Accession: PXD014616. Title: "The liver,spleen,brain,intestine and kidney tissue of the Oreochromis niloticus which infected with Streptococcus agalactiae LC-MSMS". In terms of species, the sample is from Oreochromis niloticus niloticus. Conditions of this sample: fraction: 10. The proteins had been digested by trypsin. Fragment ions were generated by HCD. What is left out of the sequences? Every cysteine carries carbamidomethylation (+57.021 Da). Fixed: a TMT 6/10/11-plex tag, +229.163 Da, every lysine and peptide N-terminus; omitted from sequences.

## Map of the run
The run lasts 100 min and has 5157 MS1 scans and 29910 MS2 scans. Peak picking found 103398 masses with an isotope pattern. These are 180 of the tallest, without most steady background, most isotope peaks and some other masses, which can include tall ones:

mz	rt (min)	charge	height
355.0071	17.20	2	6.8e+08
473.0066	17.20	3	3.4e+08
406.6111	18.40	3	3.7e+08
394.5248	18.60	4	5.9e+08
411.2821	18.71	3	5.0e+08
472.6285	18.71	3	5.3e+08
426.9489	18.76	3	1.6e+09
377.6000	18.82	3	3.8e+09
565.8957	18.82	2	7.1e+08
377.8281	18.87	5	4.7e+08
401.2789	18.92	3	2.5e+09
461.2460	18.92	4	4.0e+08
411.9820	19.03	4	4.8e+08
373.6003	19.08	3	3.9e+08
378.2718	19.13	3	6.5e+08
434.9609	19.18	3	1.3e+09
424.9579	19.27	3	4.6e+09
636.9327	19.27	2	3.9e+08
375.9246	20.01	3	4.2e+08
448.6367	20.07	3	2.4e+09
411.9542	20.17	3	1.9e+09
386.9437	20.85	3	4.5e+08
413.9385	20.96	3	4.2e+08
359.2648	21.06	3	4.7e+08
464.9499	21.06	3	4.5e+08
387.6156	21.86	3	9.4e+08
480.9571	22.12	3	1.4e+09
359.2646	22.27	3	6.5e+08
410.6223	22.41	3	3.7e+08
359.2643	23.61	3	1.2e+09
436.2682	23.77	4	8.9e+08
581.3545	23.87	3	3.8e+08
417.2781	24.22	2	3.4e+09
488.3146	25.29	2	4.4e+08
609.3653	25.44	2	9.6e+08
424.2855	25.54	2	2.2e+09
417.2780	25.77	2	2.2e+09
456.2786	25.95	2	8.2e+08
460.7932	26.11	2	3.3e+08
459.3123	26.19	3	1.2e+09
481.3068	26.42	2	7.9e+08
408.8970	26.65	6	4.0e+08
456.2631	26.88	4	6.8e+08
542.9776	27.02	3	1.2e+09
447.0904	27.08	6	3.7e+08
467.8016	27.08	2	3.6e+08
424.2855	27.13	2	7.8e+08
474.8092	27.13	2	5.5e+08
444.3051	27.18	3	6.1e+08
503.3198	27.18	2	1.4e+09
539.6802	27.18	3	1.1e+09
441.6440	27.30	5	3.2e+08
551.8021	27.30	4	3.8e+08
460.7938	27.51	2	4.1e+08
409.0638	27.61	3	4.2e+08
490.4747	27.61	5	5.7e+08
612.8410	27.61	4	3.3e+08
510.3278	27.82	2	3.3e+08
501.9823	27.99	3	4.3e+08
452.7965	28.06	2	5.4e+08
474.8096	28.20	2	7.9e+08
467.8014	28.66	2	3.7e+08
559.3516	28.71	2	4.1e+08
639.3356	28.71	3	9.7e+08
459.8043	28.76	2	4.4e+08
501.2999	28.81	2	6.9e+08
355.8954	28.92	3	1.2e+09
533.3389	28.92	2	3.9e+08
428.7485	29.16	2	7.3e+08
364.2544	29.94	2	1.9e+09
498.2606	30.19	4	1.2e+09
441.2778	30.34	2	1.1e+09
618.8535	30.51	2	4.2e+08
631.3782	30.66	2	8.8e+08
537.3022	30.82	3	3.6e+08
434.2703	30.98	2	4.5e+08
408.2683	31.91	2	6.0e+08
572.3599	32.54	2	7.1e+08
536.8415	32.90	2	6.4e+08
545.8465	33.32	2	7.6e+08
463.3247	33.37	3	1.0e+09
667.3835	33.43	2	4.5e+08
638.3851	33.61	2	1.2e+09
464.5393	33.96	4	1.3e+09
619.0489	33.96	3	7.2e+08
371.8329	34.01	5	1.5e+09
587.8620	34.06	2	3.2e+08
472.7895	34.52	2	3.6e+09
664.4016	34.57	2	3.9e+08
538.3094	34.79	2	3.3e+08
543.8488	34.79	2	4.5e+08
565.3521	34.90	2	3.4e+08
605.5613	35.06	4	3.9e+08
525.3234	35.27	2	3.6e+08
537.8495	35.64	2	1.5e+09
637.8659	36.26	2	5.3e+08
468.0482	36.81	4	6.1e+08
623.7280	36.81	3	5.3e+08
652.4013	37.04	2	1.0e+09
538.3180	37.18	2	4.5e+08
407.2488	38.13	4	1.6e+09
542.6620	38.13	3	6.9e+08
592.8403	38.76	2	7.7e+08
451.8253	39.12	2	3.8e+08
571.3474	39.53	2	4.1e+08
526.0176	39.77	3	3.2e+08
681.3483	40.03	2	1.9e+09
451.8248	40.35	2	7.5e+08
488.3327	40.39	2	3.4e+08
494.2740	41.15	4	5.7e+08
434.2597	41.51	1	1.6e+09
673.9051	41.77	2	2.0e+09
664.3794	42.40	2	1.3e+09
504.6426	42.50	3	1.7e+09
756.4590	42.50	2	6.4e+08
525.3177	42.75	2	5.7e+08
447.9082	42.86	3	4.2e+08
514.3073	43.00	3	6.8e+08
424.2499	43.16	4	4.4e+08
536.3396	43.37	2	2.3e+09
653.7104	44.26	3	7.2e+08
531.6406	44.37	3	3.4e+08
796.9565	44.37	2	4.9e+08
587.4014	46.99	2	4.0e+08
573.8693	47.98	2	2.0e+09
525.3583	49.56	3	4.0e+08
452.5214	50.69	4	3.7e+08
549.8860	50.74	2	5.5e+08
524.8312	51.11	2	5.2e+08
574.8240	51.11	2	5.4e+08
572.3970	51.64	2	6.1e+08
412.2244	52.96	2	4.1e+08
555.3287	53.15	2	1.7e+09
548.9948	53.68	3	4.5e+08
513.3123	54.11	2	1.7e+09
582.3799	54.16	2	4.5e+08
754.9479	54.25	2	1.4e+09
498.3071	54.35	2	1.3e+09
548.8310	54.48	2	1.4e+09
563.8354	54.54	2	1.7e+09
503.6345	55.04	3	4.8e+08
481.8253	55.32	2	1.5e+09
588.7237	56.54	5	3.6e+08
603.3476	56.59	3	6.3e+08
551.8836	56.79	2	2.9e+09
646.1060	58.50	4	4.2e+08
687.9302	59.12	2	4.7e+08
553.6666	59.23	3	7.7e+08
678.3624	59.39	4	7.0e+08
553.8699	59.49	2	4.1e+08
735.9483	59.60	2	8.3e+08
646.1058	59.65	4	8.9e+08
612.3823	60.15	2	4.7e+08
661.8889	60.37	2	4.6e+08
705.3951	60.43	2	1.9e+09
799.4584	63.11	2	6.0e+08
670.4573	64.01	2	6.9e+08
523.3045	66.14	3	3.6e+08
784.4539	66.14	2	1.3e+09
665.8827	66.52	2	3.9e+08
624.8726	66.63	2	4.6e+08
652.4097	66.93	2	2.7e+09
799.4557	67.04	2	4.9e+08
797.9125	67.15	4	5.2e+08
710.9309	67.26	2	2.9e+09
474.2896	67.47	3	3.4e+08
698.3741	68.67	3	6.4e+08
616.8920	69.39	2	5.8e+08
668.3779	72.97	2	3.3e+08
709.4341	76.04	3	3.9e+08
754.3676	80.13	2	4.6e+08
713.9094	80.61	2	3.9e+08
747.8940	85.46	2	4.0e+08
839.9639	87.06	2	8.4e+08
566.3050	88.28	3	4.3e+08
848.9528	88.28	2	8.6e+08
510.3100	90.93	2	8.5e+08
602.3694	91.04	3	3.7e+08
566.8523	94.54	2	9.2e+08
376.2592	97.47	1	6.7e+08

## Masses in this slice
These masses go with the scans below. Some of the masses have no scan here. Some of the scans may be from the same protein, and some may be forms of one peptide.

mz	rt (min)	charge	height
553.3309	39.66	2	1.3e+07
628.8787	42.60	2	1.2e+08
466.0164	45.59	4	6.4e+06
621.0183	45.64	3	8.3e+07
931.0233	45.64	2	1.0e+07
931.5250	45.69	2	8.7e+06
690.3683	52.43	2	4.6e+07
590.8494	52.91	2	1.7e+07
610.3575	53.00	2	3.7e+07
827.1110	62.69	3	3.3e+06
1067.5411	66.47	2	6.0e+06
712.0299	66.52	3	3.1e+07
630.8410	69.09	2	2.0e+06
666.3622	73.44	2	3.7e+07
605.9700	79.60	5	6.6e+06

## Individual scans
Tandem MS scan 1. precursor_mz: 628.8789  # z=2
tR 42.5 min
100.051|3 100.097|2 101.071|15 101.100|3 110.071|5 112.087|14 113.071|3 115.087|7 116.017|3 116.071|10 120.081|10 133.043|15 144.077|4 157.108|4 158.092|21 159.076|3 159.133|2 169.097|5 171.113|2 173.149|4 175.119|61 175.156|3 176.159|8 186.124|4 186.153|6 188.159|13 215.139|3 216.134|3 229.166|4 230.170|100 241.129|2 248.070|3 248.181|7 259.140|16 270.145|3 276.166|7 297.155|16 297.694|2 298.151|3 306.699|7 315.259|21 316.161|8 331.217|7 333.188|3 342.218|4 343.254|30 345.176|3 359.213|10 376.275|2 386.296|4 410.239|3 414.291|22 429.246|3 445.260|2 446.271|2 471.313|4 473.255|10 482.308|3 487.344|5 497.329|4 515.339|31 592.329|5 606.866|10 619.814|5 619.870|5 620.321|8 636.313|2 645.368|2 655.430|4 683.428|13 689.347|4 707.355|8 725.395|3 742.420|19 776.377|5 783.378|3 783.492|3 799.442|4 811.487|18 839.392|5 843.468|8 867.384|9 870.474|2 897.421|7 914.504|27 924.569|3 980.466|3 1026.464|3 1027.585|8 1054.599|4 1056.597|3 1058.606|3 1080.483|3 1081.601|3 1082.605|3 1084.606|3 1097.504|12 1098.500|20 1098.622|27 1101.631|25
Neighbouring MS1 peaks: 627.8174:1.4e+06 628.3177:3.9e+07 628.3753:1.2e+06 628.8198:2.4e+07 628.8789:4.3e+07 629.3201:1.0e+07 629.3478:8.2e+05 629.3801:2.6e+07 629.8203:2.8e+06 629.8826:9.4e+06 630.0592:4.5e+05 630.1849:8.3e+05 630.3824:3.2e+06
Candidates:
1. LATPAQLGTR 0.99
Protein: chymotrypsin (CTRB2, I3J5D5)
Fragment assignments:
ion	m/z
imm Q	101.071
imm R-NH3	112.087
y1-H2O	157.108
y1-NH3	158.092
y1	175.119
tag ion	230.170
y2-NH3	259.140
internal ATP	270.145
y2	276.166
internal PAQ	297.155
a1	315.259
y3-NH3	316.161
y3	333.188
b1	343.254
a2	386.296
internal PAQL	410.239
b2	414.291
y4-NH3	429.246
y4	446.271
a3	487.344
b3-H2O	497.329
b3	515.339
prec-H2O++	619.870
y6	645.368
a5	655.430
b5	683.428
y7-NH3	725.395
y7	742.420
a6	783.492
b6	811.487
y8	843.468
y9	914.504
b7	924.569
Probably mixed in: ENFSCLTR [z=2] - b2 473.255, b3 620.321, y5 636.313, b4 707.355, y6 783.378, b5 867.384, y7 897.421, b6 980.466

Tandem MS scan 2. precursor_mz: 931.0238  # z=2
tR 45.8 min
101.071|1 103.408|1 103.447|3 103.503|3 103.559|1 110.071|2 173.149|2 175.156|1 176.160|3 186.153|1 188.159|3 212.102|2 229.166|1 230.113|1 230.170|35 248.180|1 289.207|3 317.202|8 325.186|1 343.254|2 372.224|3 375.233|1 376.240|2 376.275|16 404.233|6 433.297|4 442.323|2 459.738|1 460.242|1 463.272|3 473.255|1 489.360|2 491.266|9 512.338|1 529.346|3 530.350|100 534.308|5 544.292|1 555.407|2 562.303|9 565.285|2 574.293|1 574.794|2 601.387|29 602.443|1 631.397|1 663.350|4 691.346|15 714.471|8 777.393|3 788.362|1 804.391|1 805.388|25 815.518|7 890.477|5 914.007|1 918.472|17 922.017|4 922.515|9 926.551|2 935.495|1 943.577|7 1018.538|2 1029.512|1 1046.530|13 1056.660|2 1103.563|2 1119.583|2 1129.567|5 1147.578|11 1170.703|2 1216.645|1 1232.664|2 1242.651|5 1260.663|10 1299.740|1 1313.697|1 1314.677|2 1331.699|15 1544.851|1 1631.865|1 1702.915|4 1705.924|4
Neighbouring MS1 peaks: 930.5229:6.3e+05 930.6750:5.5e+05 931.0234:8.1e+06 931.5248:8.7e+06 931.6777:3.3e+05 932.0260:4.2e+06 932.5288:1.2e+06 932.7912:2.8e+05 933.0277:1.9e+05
Candidates:
1. SSSAENIQTLAPGK 0.99
Protein: chymotrypsin (CTRB2, I3J5D5)
Fragment assignments:
ion	m/z
imm Q	101.071
internal QT-H2O	212.102
internal QT	230.113
tag ion	230.170
a1	289.207
b1	317.202
a2	376.240
y1	376.275
b2	404.233
y2	433.297
a3	463.272
b3-H2O	473.255
b3	491.266
y3-H2O	512.338
y3	530.350
a4	534.308
b4-H2O	544.292
b4	562.303
y4	601.387
a5	663.350
b5	691.346
y5	714.471
a6	777.393
b6-NH3	788.362
b6	805.388
y6	815.518
a7	890.477
b7	918.472
prec-H2O++	922.017
prec-NH3++	922.515
y7-NH3	926.551
y7	943.577
a8	1018.538
b8-NH3	1029.512
b8	1046.530
y8	1056.660
a9	1119.583
b9-H2O	1129.567
b9	1147.578
y9	1170.703
a10	1232.664
b10-H2O	1242.651
b10	1260.663
y10	1299.740
b11-H2O	1313.697
b11-NH3	1314.677
b11	1331.699
y13	1544.851

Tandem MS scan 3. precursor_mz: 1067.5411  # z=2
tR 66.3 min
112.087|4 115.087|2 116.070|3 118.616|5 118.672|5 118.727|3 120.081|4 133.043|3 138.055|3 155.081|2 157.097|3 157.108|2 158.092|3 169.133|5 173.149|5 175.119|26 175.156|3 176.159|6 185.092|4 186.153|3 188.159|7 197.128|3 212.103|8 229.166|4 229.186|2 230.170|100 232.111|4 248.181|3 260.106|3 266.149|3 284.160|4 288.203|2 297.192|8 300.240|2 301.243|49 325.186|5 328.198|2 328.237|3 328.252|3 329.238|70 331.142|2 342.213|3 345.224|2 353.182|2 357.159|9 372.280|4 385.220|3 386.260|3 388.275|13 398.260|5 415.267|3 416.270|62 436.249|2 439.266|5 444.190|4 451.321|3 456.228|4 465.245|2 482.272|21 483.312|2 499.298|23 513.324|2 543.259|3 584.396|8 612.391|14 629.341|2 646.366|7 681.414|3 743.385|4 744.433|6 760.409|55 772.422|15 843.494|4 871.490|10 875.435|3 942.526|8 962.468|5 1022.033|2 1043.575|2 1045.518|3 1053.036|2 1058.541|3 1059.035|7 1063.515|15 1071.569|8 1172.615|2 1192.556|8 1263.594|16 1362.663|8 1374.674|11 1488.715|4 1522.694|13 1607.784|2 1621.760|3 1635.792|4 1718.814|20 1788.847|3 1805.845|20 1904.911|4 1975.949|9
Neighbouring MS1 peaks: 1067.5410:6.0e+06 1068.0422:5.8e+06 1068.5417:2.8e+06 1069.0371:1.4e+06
Candidates:
1. VSPVCVAETSDNFPGGLR 0.99
Protein: chymotrypsin (CTRB2, I3J5D5)
Fragment assignments:
ion	m/z
imm R-NH3	112.087
imm F	120.081
imm C(cam)	133.043
internal PG	155.081
internal SP-CO	157.097
y1-H2O	157.108
y1-NH3	158.092
internal PV-CO	169.133
y1	175.119
internal SP	185.092
internal PV	197.128
internal PGG	212.103
tag ion	230.170
internal VC-CO	232.111
internal VC	260.106
internal SPV-H2O	266.149
internal SPV	284.160
y2	288.203
a1	301.243
internal PGGL	325.186
y3-NH3	328.198
b1	329.238
internal CVA	331.142
y3	345.224
internal PVC	357.159
y4-NH3	385.220
a2	388.275
b2-H2O	398.260
b2	416.270
internal SPVC	444.190
internal PVCV	456.228
y5-NH3	482.272
y5	499.298
b3	513.324
a4	584.396
b4	612.391
y6-NH3	629.341
y6	646.366
y7-NH3	743.385
y7	760.409
b5	772.422
a6	843.494
b6	871.490
y8	875.435
b7	942.526
y9	962.468
a8	1043.575
prec-H2O++	1058.541
prec-NH3++	1059.035
y10	1063.515
b8	1071.569
b9	1172.615
y11	1192.556
y12	1263.594
y13	1362.663
b11	1374.674
b12	1488.715
y14	1522.694
a13	1607.784
y15	1621.760
b13	1635.792
y16	1718.814
y17	1805.845

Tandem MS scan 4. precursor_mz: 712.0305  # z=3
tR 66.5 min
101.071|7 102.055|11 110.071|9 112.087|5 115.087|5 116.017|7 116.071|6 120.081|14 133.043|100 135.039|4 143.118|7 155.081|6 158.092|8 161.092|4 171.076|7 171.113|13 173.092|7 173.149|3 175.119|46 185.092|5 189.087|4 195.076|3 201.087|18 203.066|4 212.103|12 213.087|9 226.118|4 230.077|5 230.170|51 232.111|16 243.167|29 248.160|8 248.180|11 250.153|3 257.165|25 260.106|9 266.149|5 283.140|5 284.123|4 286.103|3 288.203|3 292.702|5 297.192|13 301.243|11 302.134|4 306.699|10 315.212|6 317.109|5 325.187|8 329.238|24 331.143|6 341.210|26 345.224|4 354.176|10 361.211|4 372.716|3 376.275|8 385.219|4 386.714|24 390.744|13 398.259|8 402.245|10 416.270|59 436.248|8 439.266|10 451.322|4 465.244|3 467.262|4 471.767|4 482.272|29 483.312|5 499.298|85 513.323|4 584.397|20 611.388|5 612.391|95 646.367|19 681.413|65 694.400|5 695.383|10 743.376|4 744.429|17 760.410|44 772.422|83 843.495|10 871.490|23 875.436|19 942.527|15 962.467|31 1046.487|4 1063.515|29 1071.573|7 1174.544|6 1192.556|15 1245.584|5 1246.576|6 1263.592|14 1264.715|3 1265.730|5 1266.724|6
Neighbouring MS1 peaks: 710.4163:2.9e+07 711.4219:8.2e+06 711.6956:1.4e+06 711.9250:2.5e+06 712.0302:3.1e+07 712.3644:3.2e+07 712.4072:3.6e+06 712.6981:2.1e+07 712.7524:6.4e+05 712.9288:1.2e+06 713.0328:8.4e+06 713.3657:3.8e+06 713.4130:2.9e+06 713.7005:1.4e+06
Same neutral mass as scan 3, in a different charge state and at about the same time. Shared peaks include scan 3's y5, y6, y7, y8, y9, y10, y11 and y12.
Candidates:
1. VSPVCVAETSDNFPGGLR 0.99
Protein: chymotrypsin (CTRB2, I3J5D5)
Fragment assignments:
ion	m/z
imm E	102.055
imm R-NH3	112.087
imm F	120.081
imm C(cam)	133.043
internal VA-CO	143.118
internal PG	155.081
y1-NH3	158.092
internal TS-CO	161.092
internal TS-H2O	171.076
internal VA	171.113
internal AE-CO	173.092
y1	175.119
internal SP	185.092
internal TS	189.087
internal AE	201.087
internal SD	203.066
internal PGG	212.103
internal DN	230.077
tag ion	230.170
internal VC-CO	232.111
y5++	250.153
internal VC	260.106
internal AET-H2O	284.123
y2	288.203
a1	301.243
internal AET	302.134
internal SDN	317.109
internal PGGL	325.187
b1	329.238
internal CVA	331.143
y3	345.224
y4-NH3	385.219
b2-H2O	398.259
y4	402.245
b2	416.270
y5-NH3	482.272
y5	499.298
b3	513.323
a4	584.397
b4	612.391
y6	646.367
y7-NH3	743.376
a5	744.429
y7	760.410
b5	772.422
a6	843.495
b6	871.490
y8	875.436
b7	942.527
y9	962.467
y10-NH3	1046.487
y10	1063.515
b8	1071.573
y11-H2O	1174.544
y11	1192.556
y12-H2O	1245.584
y12-NH3	1246.576
y12	1263.592

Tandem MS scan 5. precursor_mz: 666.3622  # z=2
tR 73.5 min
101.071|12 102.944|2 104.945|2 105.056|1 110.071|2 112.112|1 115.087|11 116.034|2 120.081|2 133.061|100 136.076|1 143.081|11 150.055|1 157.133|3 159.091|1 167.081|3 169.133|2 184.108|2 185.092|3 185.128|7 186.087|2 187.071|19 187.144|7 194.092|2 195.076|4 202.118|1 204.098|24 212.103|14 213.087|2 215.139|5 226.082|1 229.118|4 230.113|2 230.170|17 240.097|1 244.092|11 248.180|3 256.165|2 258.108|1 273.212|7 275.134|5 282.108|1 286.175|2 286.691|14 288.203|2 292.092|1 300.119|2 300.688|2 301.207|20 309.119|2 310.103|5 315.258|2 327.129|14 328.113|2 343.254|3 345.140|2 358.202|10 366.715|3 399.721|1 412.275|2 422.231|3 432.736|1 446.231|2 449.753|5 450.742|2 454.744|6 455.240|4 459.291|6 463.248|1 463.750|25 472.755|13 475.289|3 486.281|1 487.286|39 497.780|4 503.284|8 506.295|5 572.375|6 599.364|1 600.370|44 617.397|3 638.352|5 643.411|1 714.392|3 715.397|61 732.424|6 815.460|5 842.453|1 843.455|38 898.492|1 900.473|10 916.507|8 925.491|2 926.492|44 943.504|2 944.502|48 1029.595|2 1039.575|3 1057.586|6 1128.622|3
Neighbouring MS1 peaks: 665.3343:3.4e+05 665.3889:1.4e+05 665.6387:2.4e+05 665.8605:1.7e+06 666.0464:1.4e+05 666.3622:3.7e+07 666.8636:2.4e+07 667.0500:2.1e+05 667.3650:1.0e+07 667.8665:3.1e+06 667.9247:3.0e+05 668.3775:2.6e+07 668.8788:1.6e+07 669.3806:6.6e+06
Candidates:
1. AWIDQTIAAN 0.99
Protein: chymotrypsin (CTRB2, I3J5D5)
Fragment assignments:
ion	m/z
imm Q	101.071
internal AA-CO	115.087
y1-NH3	116.034
y1	133.061
internal AA	143.081
internal IA-CO	157.133
imm W	159.091
internal IA	185.128
y2-H2O	186.087
y2-NH3	187.071
internal TI-CO	187.144
internal QT-CO	202.118
y2	204.098
internal QT-H2O	212.103
internal TI	215.139
internal ID	229.118
internal QT	230.113
tag ion	230.170
internal DQ	244.092
internal IAA	256.165
y3-NH3	258.108
a1	273.212
y3	275.134
internal TIA	286.175
b1	301.207
internal DQT-H2O	327.129
internal DQT	345.140
a2	459.291
b2	487.286
a3	572.375
b3	600.370
b4	715.397
a5	815.460
b5	843.455
a6	916.507
b6-H2O	926.492
b6	944.502
a7	1029.595
b7-H2O	1039.575
b7	1057.586
b8	1128.622

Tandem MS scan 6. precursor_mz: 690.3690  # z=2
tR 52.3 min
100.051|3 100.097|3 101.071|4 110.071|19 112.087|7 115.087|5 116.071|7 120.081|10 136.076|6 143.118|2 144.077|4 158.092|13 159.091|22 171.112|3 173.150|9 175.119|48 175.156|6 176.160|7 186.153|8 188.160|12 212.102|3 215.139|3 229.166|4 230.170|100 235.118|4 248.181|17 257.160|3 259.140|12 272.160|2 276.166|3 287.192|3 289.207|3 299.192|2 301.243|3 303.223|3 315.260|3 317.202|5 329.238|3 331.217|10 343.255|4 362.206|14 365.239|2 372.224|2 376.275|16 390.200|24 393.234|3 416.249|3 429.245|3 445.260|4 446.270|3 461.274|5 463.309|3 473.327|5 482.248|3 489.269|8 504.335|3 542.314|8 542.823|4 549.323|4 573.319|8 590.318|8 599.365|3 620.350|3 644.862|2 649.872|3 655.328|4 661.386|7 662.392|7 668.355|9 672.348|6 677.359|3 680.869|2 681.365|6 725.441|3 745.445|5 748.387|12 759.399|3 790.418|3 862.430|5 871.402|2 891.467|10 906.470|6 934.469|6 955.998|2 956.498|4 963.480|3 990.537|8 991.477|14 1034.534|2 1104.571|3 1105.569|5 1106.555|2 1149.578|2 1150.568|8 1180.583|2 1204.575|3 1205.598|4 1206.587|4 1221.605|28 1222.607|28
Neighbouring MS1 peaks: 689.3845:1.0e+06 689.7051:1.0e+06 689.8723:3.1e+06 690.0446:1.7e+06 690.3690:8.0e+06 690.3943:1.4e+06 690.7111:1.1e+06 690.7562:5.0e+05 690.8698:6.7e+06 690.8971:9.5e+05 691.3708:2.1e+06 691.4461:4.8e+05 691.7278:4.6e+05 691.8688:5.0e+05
Candidates:
1. CVTTGWGLTR 0.99
Protein: chymotrypsin (CTRB2, I3J5D5)
Fragment assignments:
ion	m/z
imm R-NH3	112.087
y1-NH3	158.092
imm W	159.091
y1	175.119
tag ion	230.170
y2-NH3	259.140
internal GLT	272.160
y2	276.166
a1	362.206
y3-NH3	372.224
b1	390.200
y4-NH3	429.245
y4	446.270
a2	461.274
b2	489.269
b3	590.318
y6-NH3	672.348
prec-H2O++	681.365
b5	748.387
y7	790.418
y8	891.467
a6	906.470
b6	934.469
y9	990.537
b7	991.477
b8	1104.571

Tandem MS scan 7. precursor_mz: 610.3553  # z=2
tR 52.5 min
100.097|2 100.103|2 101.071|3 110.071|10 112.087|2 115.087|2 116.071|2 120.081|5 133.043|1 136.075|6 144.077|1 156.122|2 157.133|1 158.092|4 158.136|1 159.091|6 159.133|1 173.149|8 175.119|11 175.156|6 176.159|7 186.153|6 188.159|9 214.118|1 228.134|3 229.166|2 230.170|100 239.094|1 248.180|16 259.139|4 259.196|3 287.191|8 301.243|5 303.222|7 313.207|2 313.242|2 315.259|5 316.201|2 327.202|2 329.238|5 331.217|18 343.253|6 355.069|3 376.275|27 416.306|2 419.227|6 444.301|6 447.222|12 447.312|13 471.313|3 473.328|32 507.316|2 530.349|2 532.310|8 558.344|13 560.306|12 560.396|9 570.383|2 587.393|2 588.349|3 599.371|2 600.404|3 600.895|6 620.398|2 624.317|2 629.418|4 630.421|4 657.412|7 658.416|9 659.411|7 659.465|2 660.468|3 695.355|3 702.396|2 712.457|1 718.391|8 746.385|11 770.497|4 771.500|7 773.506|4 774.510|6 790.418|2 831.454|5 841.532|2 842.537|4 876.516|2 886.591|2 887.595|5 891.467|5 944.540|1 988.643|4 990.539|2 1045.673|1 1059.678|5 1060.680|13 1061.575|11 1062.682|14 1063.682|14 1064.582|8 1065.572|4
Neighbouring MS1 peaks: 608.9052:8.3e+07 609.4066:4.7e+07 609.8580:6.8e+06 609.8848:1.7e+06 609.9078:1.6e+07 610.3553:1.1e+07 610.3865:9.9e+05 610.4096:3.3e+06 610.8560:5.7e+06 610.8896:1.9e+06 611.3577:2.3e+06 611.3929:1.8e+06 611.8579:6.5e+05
Relative to scan 6, this peptide measures about 160.03 Da lighter. Shared peaks include that scan's y1, y7 and y8. Shifted by that mass: scan 6's b2 to 329.238 (b1 here), b5 to 588.349 (b4 here), b7 to 831.454 (b6 here), b8 to 944.540 (b7 here).
Candidates:
1. VTTGWGLTR 0.85
2. something else 0.15
Protein: chymotrypsin (CTRB2, I3J5D5)
Fragment assignments:
ion	m/z
imm R-NH3	112.087
y1-NH3	158.092
imm W	159.091
y1	175.119
tag ion	230.170
y2-NH3	259.139
a1	301.243
b1	329.238
b4	588.349
y7	790.418
b6	831.454
y8	891.467
b7	944.540

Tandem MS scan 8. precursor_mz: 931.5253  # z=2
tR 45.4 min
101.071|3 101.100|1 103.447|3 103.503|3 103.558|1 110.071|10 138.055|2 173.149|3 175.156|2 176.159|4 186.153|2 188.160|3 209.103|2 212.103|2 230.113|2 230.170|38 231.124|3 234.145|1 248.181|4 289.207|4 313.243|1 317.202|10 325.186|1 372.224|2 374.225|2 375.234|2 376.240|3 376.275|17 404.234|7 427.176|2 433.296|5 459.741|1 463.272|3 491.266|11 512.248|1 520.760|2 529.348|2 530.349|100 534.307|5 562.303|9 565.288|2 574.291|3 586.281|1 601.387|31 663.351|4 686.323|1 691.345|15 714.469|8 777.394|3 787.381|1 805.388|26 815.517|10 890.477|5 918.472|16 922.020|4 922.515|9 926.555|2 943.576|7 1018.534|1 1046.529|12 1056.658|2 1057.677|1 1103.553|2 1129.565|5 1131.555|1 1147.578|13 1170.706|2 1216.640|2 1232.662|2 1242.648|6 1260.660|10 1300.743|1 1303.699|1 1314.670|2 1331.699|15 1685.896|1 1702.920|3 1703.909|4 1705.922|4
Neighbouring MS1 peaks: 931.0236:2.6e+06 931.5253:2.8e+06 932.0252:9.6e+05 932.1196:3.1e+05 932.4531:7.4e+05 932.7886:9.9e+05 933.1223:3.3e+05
Candidates:
1. SSSAENIQTLAPGK at M+1 0.99
Protein: chymotrypsin (CTRB2, I3J5D5)
Fragment assignments:
ion	m/z
imm Q	101.071
internal QT-H2O	212.103
internal QT	230.113
tag ion	230.170
a1	289.207
b1	317.202
a2	376.240
y1	376.275
b2	404.234
y2	433.296
a3	463.272
b3	491.266
y3	530.349
a4	534.307
b4	562.303
y4	601.387
a5	663.351
b5	691.345
y5	714.469
a6	777.394
b6-H2O	787.381
b6	805.388
y6	815.517
a7	890.477
b7	918.472
prec-H2O++	922.020
prec-NH3++	922.515
y7-NH3	926.555
y7	943.576
a8	1018.534
b8	1046.529
y8	1056.658
b9-H2O	1129.565
b9	1147.578
y9	1170.706
a10	1232.662
b10-H2O	1242.648
b10	1260.660
a11	1303.699
b11-NH3	1314.670
b11	1331.699

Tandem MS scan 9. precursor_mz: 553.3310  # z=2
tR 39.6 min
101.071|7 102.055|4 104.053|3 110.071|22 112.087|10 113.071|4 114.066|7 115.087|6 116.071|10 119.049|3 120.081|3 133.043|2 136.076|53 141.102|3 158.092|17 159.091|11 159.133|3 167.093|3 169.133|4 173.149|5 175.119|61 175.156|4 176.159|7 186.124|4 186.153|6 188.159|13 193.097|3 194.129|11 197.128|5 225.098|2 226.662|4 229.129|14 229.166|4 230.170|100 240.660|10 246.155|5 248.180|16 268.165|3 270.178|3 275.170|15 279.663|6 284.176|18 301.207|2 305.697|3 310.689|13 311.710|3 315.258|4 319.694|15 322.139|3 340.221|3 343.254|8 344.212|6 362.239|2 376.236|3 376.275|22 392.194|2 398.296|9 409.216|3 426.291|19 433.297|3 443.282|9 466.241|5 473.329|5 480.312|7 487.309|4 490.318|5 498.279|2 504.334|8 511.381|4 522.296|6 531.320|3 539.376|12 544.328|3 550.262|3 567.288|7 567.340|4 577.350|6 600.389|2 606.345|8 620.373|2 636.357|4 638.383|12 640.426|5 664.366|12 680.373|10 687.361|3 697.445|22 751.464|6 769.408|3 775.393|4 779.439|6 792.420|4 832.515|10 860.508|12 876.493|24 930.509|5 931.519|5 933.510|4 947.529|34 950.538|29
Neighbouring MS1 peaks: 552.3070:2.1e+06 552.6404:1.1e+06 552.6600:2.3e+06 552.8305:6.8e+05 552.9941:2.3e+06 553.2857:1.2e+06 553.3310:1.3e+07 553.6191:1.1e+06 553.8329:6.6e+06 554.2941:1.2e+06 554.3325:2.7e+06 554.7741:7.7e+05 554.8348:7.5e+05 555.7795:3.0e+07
Candidates:
1. PVITGYAR 0.99
Protein: chymotrypsin (CTRB2, I3J5D5)
Fragment assignments:
ion	m/z
imm R-NH3	112.087
imm Y	136.076
y1-NH3	158.092
y1	175.119
y2-NH3	229.129
tag ion	230.170
y2	246.155
internal TGY	322.139
y3-NH3	392.194
a2	398.296
y3	409.216
b2	426.291
y4	466.241
a3	511.381
b3	539.376
prec-H2O++	544.328
y5-NH3	550.262
y5	567.288
b4	640.426
y6	680.373
b5	697.445
y7	779.439
a6	832.515
b6	860.508

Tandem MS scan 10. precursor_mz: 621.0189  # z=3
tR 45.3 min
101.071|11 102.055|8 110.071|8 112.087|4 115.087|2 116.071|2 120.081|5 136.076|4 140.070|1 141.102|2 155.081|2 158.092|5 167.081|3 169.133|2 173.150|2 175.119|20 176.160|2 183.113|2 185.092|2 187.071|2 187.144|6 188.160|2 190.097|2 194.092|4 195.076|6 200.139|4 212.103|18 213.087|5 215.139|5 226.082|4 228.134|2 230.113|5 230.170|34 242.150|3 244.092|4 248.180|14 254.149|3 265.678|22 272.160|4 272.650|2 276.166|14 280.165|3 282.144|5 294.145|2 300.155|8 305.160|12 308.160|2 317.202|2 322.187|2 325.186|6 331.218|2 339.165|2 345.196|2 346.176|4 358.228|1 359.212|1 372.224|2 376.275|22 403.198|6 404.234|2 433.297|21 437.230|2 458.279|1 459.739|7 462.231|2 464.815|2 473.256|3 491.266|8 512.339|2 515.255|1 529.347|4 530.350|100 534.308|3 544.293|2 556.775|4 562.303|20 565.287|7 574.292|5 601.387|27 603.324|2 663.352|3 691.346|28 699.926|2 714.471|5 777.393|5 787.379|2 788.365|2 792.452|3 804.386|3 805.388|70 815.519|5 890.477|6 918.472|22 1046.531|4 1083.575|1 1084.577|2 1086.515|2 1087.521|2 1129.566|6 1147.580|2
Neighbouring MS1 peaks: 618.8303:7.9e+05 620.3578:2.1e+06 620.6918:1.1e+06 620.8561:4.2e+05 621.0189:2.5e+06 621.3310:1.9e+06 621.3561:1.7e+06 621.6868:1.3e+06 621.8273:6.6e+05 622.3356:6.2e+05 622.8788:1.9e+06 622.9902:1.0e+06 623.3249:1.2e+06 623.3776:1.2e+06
Same neutral mass as scan 2, in a different charge state and at about the same time. Recurring here: scan 2's b8, b9, y1, y2, y3, y4, y5 and y6.
Candidates:
1. SSSAENIQTLAPGK 0.99
Protein: chymotrypsin (CTRB2, I3J5D5)
Fragment assignments:
ion	m/z
imm Q	101.071
imm E	102.055
internal PG	155.081
internal TL-CO	187.144
internal NI-CO	200.139
internal QT-H2O	212.103
internal TL	215.139
internal EN-H2O	226.082
internal NI	228.134
internal QT	230.113
tag ion	230.170
internal IQ	242.150
internal EN	244.092
y3++	265.678
b1	317.202
y1	376.275
b2	404.234
y2	433.297
b3-H2O	473.256
b3	491.266
y3-H2O	512.339
y3	530.350
a4	534.308
b4-H2O	544.293
b4	562.303
y4	601.387
a5	663.352
b5	691.346
y5	714.471
a6	777.393
b6-H2O	787.379
b6-NH3	788.365
b6	805.388
y6	815.519
a7	890.477
b7	918.472
b8	1046.531
b9-H2O	1129.566
b9	1147.580

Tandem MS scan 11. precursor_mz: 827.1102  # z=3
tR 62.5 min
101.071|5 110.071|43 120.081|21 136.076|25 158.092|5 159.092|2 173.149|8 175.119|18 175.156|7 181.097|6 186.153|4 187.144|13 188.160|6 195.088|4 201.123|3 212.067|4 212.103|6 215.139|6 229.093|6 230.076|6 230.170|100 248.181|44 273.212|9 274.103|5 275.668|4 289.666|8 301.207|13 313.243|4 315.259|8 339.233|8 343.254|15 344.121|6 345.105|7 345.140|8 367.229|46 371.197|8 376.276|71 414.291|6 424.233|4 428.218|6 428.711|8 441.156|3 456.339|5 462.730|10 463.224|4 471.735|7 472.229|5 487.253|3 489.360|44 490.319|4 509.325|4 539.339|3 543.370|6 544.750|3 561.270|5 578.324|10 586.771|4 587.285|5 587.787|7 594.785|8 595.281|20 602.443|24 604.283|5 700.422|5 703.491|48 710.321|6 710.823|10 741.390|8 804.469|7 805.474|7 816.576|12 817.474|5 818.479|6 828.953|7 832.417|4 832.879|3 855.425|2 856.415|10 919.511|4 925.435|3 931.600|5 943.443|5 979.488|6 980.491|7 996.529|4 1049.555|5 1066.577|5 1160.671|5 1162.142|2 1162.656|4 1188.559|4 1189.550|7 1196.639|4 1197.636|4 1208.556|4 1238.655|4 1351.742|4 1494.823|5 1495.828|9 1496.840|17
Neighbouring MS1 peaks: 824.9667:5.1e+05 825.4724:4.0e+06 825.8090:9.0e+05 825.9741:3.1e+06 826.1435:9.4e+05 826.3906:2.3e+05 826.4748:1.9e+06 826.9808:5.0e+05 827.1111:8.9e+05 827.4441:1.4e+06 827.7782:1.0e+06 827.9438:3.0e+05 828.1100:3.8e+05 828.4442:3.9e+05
Candidates:
1. HPNYN(+0.98)SYTINNDITLIK 0.90
2. HPNYNSYTINN(+0.98)DITLIK 0.05
Same sequence; the site is what is uncertain.
Protein: chymotrypsin (CTRB2, I3J5D5)
Fragment assignments, taking the likeliest candidate:
ion	m/z
imm H	110.071
imm Y	136.076
internal TI-CO	187.144
internal PN	212.103
internal TI	215.139
internal NN	229.093
internal ND	230.076
tag ion	230.170
b3++	289.666
a1	339.233
internal NND	344.121
b1	367.229
b4++	371.197
y1	376.276
b5++	428.711
b6-H2O++	463.224
b6++	472.229
y2	489.360
b7-H2O++	544.750
b3	578.324
b8-H2O++	595.281
y3	602.443
b8++	604.283
y4	703.491
b4	741.390
y5	816.576
b5	856.415
b6-H2O	925.435
y6	931.600
b6	943.443
b8-H2O	1189.550

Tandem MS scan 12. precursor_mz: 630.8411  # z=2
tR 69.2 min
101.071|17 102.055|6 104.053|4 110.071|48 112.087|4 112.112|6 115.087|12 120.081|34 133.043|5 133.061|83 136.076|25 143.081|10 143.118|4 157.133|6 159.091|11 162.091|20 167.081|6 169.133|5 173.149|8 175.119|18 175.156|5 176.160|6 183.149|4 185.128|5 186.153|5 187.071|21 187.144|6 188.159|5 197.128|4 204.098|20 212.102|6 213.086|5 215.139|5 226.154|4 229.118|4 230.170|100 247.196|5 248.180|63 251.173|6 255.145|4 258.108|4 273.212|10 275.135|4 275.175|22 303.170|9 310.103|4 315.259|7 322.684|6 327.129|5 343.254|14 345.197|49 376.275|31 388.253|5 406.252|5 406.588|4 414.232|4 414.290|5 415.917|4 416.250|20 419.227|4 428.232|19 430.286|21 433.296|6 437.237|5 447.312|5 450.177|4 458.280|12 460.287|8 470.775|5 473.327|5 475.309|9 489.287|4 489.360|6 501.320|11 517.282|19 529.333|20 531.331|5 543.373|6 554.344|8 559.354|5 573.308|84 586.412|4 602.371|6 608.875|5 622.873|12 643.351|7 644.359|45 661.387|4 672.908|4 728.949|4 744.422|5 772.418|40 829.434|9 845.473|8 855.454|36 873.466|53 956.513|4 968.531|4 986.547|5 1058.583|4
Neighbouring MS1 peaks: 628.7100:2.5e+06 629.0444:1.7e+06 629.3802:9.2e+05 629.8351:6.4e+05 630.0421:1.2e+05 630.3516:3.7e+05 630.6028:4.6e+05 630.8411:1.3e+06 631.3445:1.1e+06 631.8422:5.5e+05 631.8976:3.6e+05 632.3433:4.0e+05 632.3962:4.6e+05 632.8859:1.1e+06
Against scan 5, this peptide measures about 71.04 Da lighter. Shared peaks include that scan's y1, y2 and y3. Shifted by that mass: scan 5's b2 to 416.250 (b1 here), b3 to 529.333 (b2 here), b4 to 644.359 (b3 here), b5 to 772.418 (b4 here), b6 to 873.466 (b5 here).
Candidates:
1. WIDQTIAAN 0.99
Protein: chymotrypsin (CTRB2, I3J5D5)
Fragment assignments:
ion	m/z
imm Q	101.071
y1	133.061
imm W	159.091
y2-NH3	187.071
y2	204.098
tag ion	230.170
y3-NH3	258.108
y3	275.135
a1	388.253
internal QTIA	414.232
b1	416.250
b2	529.333
b3	644.359
a4	744.422
b4	772.418
a5	845.473
b5-H2O	855.454
b5	873.466
b6-H2O	968.531
b6	986.547

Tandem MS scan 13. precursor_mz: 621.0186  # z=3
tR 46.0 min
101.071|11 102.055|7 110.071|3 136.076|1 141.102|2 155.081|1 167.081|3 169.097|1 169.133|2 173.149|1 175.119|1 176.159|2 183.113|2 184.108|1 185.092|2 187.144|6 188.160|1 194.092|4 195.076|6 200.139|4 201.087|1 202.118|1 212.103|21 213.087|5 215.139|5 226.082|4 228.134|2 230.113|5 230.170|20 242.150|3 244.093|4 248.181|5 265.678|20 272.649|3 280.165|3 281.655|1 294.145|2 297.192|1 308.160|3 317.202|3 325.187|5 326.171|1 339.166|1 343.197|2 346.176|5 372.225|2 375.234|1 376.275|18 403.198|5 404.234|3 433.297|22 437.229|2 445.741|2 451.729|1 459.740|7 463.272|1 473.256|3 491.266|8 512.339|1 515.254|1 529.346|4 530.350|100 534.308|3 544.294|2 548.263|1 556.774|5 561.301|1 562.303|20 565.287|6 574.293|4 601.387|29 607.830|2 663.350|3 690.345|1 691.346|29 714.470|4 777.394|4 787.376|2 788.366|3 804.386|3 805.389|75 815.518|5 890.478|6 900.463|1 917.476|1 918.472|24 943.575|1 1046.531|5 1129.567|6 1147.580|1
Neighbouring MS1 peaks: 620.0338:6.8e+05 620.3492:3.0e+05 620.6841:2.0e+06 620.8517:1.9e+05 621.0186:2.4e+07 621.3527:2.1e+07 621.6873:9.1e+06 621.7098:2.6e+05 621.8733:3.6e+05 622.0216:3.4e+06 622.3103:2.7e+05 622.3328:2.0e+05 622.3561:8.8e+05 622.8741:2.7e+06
Same precursor as scan 10. Recurring here: scan 10's b9, y1, y2, y3, y3++, y4, y5 and y6.
Candidates:
1. SSSAENIQTLAPGK 0.99
Protein: chymotrypsin (CTRB2, I3J5D5)
Fragment assignments:
ion	m/z
imm Q	101.071
imm E	102.055
internal AP-CO	141.102
internal PG	155.081
internal AP	169.097
internal TL-CO	187.144
internal NI-CO	200.139
internal AE	201.087
internal QT-CO	202.118
internal QT-H2O	212.103
internal TL	215.139
internal EN-H2O	226.082
internal NI	228.134
internal QT	230.113
tag ion	230.170
internal IQ	242.150
internal EN	244.093
y3++	265.678
b1	317.202
internal IQT-H2O	325.187
internal IQT	343.197
y1	376.275
b2	404.234
y2	433.297
a3	463.272
b3-H2O	473.256
b3	491.266
y3-H2O	512.339
y3	530.350
a4	534.308
b4-H2O	544.294
b4	562.303
y4	601.387
a5	663.350
b5	691.346
y5	714.470
a6	777.394
b6-H2O	787.376
b6-NH3	788.366
b6	805.389
y6	815.518
a7	890.478
b7-H2O	900.463
b7	918.472
y7	943.575
b8	1046.531
b9-H2O	1129.567
b9	1147.580

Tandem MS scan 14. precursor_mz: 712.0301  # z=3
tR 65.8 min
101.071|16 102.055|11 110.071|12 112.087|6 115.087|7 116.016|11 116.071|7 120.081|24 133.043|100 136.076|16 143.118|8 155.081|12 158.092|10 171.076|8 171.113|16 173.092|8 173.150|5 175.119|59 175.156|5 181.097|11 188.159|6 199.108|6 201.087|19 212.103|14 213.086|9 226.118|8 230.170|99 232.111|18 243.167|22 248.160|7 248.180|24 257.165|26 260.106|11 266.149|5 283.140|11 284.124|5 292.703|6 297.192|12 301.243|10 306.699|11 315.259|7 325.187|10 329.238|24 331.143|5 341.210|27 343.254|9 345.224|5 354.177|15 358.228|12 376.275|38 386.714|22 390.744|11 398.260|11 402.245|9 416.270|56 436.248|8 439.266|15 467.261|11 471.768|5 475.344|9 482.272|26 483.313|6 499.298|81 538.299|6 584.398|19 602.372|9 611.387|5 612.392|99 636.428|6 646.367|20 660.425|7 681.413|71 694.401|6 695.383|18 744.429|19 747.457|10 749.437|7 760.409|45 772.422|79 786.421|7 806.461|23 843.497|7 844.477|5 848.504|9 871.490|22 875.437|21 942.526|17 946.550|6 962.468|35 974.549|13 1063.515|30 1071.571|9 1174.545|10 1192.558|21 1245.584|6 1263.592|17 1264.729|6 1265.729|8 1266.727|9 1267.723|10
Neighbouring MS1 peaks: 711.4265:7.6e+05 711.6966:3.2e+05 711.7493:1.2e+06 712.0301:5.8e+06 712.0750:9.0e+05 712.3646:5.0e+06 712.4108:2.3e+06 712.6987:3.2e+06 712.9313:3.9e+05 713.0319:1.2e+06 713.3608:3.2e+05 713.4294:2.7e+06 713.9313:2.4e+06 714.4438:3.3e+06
The same neutral mass as scan 3, at another charge. The peaks in common include scan 3's y5, y6, y7, y8, y9, y10, y11 and y12.
Candidates:
1. VSPVCVAETSDNFPGGLR 0.99
Protein: chymotrypsin (CTRB2, I3J5D5)
Fragment assignments:
ion	m/z
imm E	102.055
imm R-NH3	112.087
imm F	120.081
imm C(cam)	133.043
internal VA-CO	143.118
internal PG	155.081
y1-NH3	158.092
internal VA	171.113
internal AE-CO	173.092
y1	175.119
internal AE	201.087
internal PGG	212.103
tag ion	230.170
internal VC-CO	232.111
internal VC	260.106
a1	301.243
internal PGGL	325.187
b1	329.238
internal CVA	331.143
y3	345.224
b2-H2O	398.260
y4	402.245
b2	416.270
y5-NH3	482.272
y5	499.298
a4	584.398
b4	612.392
y6	646.367
a5	744.429
y7	760.409
b5	772.422
a6	843.497
b6	871.490
y8	875.437
b7	942.526
y9	962.468
y10	1063.515
b8	1071.571
y11-H2O	1174.545
y11	1192.558
y12-H2O	1245.584
y12	1263.592

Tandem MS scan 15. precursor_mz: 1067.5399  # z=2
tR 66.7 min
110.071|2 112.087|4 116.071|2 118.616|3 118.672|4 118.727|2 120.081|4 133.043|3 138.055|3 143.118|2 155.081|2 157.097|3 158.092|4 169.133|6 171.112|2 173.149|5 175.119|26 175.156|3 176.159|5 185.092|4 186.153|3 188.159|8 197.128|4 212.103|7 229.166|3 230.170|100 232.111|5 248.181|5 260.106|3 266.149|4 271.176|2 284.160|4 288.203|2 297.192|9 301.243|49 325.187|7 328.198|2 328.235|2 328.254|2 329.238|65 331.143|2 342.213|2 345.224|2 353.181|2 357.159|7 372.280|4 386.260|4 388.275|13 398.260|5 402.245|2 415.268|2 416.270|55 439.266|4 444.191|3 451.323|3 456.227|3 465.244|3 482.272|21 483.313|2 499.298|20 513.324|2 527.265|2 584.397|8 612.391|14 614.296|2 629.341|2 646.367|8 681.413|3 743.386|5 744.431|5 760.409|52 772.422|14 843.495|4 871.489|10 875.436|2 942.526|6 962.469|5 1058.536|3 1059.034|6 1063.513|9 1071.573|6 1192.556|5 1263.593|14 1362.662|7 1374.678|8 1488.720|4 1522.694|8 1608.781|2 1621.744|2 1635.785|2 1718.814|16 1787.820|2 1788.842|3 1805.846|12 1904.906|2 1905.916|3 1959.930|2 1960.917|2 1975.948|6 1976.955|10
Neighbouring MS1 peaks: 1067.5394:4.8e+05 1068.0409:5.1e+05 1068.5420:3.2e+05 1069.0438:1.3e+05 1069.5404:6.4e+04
Same precursor as scan 3 and at about the same time. Recurring here: that scan's y9, y10, y11, y12, y13, y14, y16 and y17.
Candidates:
1. VSPVCVAETSDNFPGGLR 0.99
Protein: chymotrypsin (CTRB2, I3J5D5)
Fragment assignments:
ion	m/z
imm R-NH3	112.087
imm F	120.081
imm C(cam)	133.043
internal VA-CO	143.118
internal PG	155.081
internal SP-CO	157.097
y1-NH3	158.092
internal PV-CO	169.133
internal VA	171.112
y1	175.119
internal SP	185.092
internal PV	197.128
internal PGG	212.103
tag ion	230.170
internal VC-CO	232.111
internal VC	260.106
internal SPV-H2O	266.149
y2-NH3	271.176
internal SPV	284.160
y2	288.203
a1	301.243
internal PGGL	325.187
y3-NH3	328.198
b1	329.238
internal CVA	331.143
y3	345.224
internal PVC	357.159
a2	388.275
b2-H2O	398.260
y4	402.245
b2	416.270
internal SPVC	444.191
internal PVCV	456.227
y5-NH3	482.272
y5	499.298
b3	513.324
internal PVCVA	527.265
a4	584.397
b4	612.391
y6-NH3	629.341
y6	646.367
y7-NH3	743.386
a5	744.431
y7	760.409
b5	772.422
a6	843.495
b6	871.489
y8	875.436
b7	942.526
y9	962.469
prec-H2O++	1058.536
prec-NH3++	1059.034
y10	1063.513
b8	1071.573
y11	1192.556
y12	1263.593
y13	1362.662
b11	1374.678
b12	1488.720
y14	1522.694
b13	1635.785
y16	1718.814
y17	1805.846

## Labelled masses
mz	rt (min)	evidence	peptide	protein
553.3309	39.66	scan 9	PVITGYAR	CTRB2
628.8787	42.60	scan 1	LATPAQLGTR	CTRB2
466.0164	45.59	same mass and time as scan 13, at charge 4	SSSAENIQTLAPGK	CTRB2
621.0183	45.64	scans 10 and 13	SSSAENIQTLAPGK	CTRB2
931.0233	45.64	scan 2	SSSAENIQTLAPGK	CTRB2
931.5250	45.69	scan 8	SSSAENIQTLAPGK at M+1	CTRB2
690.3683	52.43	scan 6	CVTTGWGLTR	CTRB2
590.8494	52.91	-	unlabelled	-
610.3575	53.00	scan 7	VTTGWGLTR	CTRB2
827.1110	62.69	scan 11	HPNYN(+0.98)SYTINNDITLIK (site uncertain)	CTRB2
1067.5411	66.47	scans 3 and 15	VSPVCVAETSDNFPGGLR	CTRB2
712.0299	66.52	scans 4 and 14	VSPVCVAETSDNFPGGLR	CTRB2
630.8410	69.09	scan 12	WIDQTIAAN	CTRB2
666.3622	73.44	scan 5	AWIDQTIAAN	CTRB2
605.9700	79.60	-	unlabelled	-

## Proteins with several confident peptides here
- Scans 1, 2, 3, 4, 5, 6, 7, 8, 9, 10, 11, 12, 13, 14 and 15: 9 peptides of chymotrypsin (CTRB2, I3J5D5). These scans cover residues 26-33, 92-105, 162-216 and 307-316 of its 316 residues.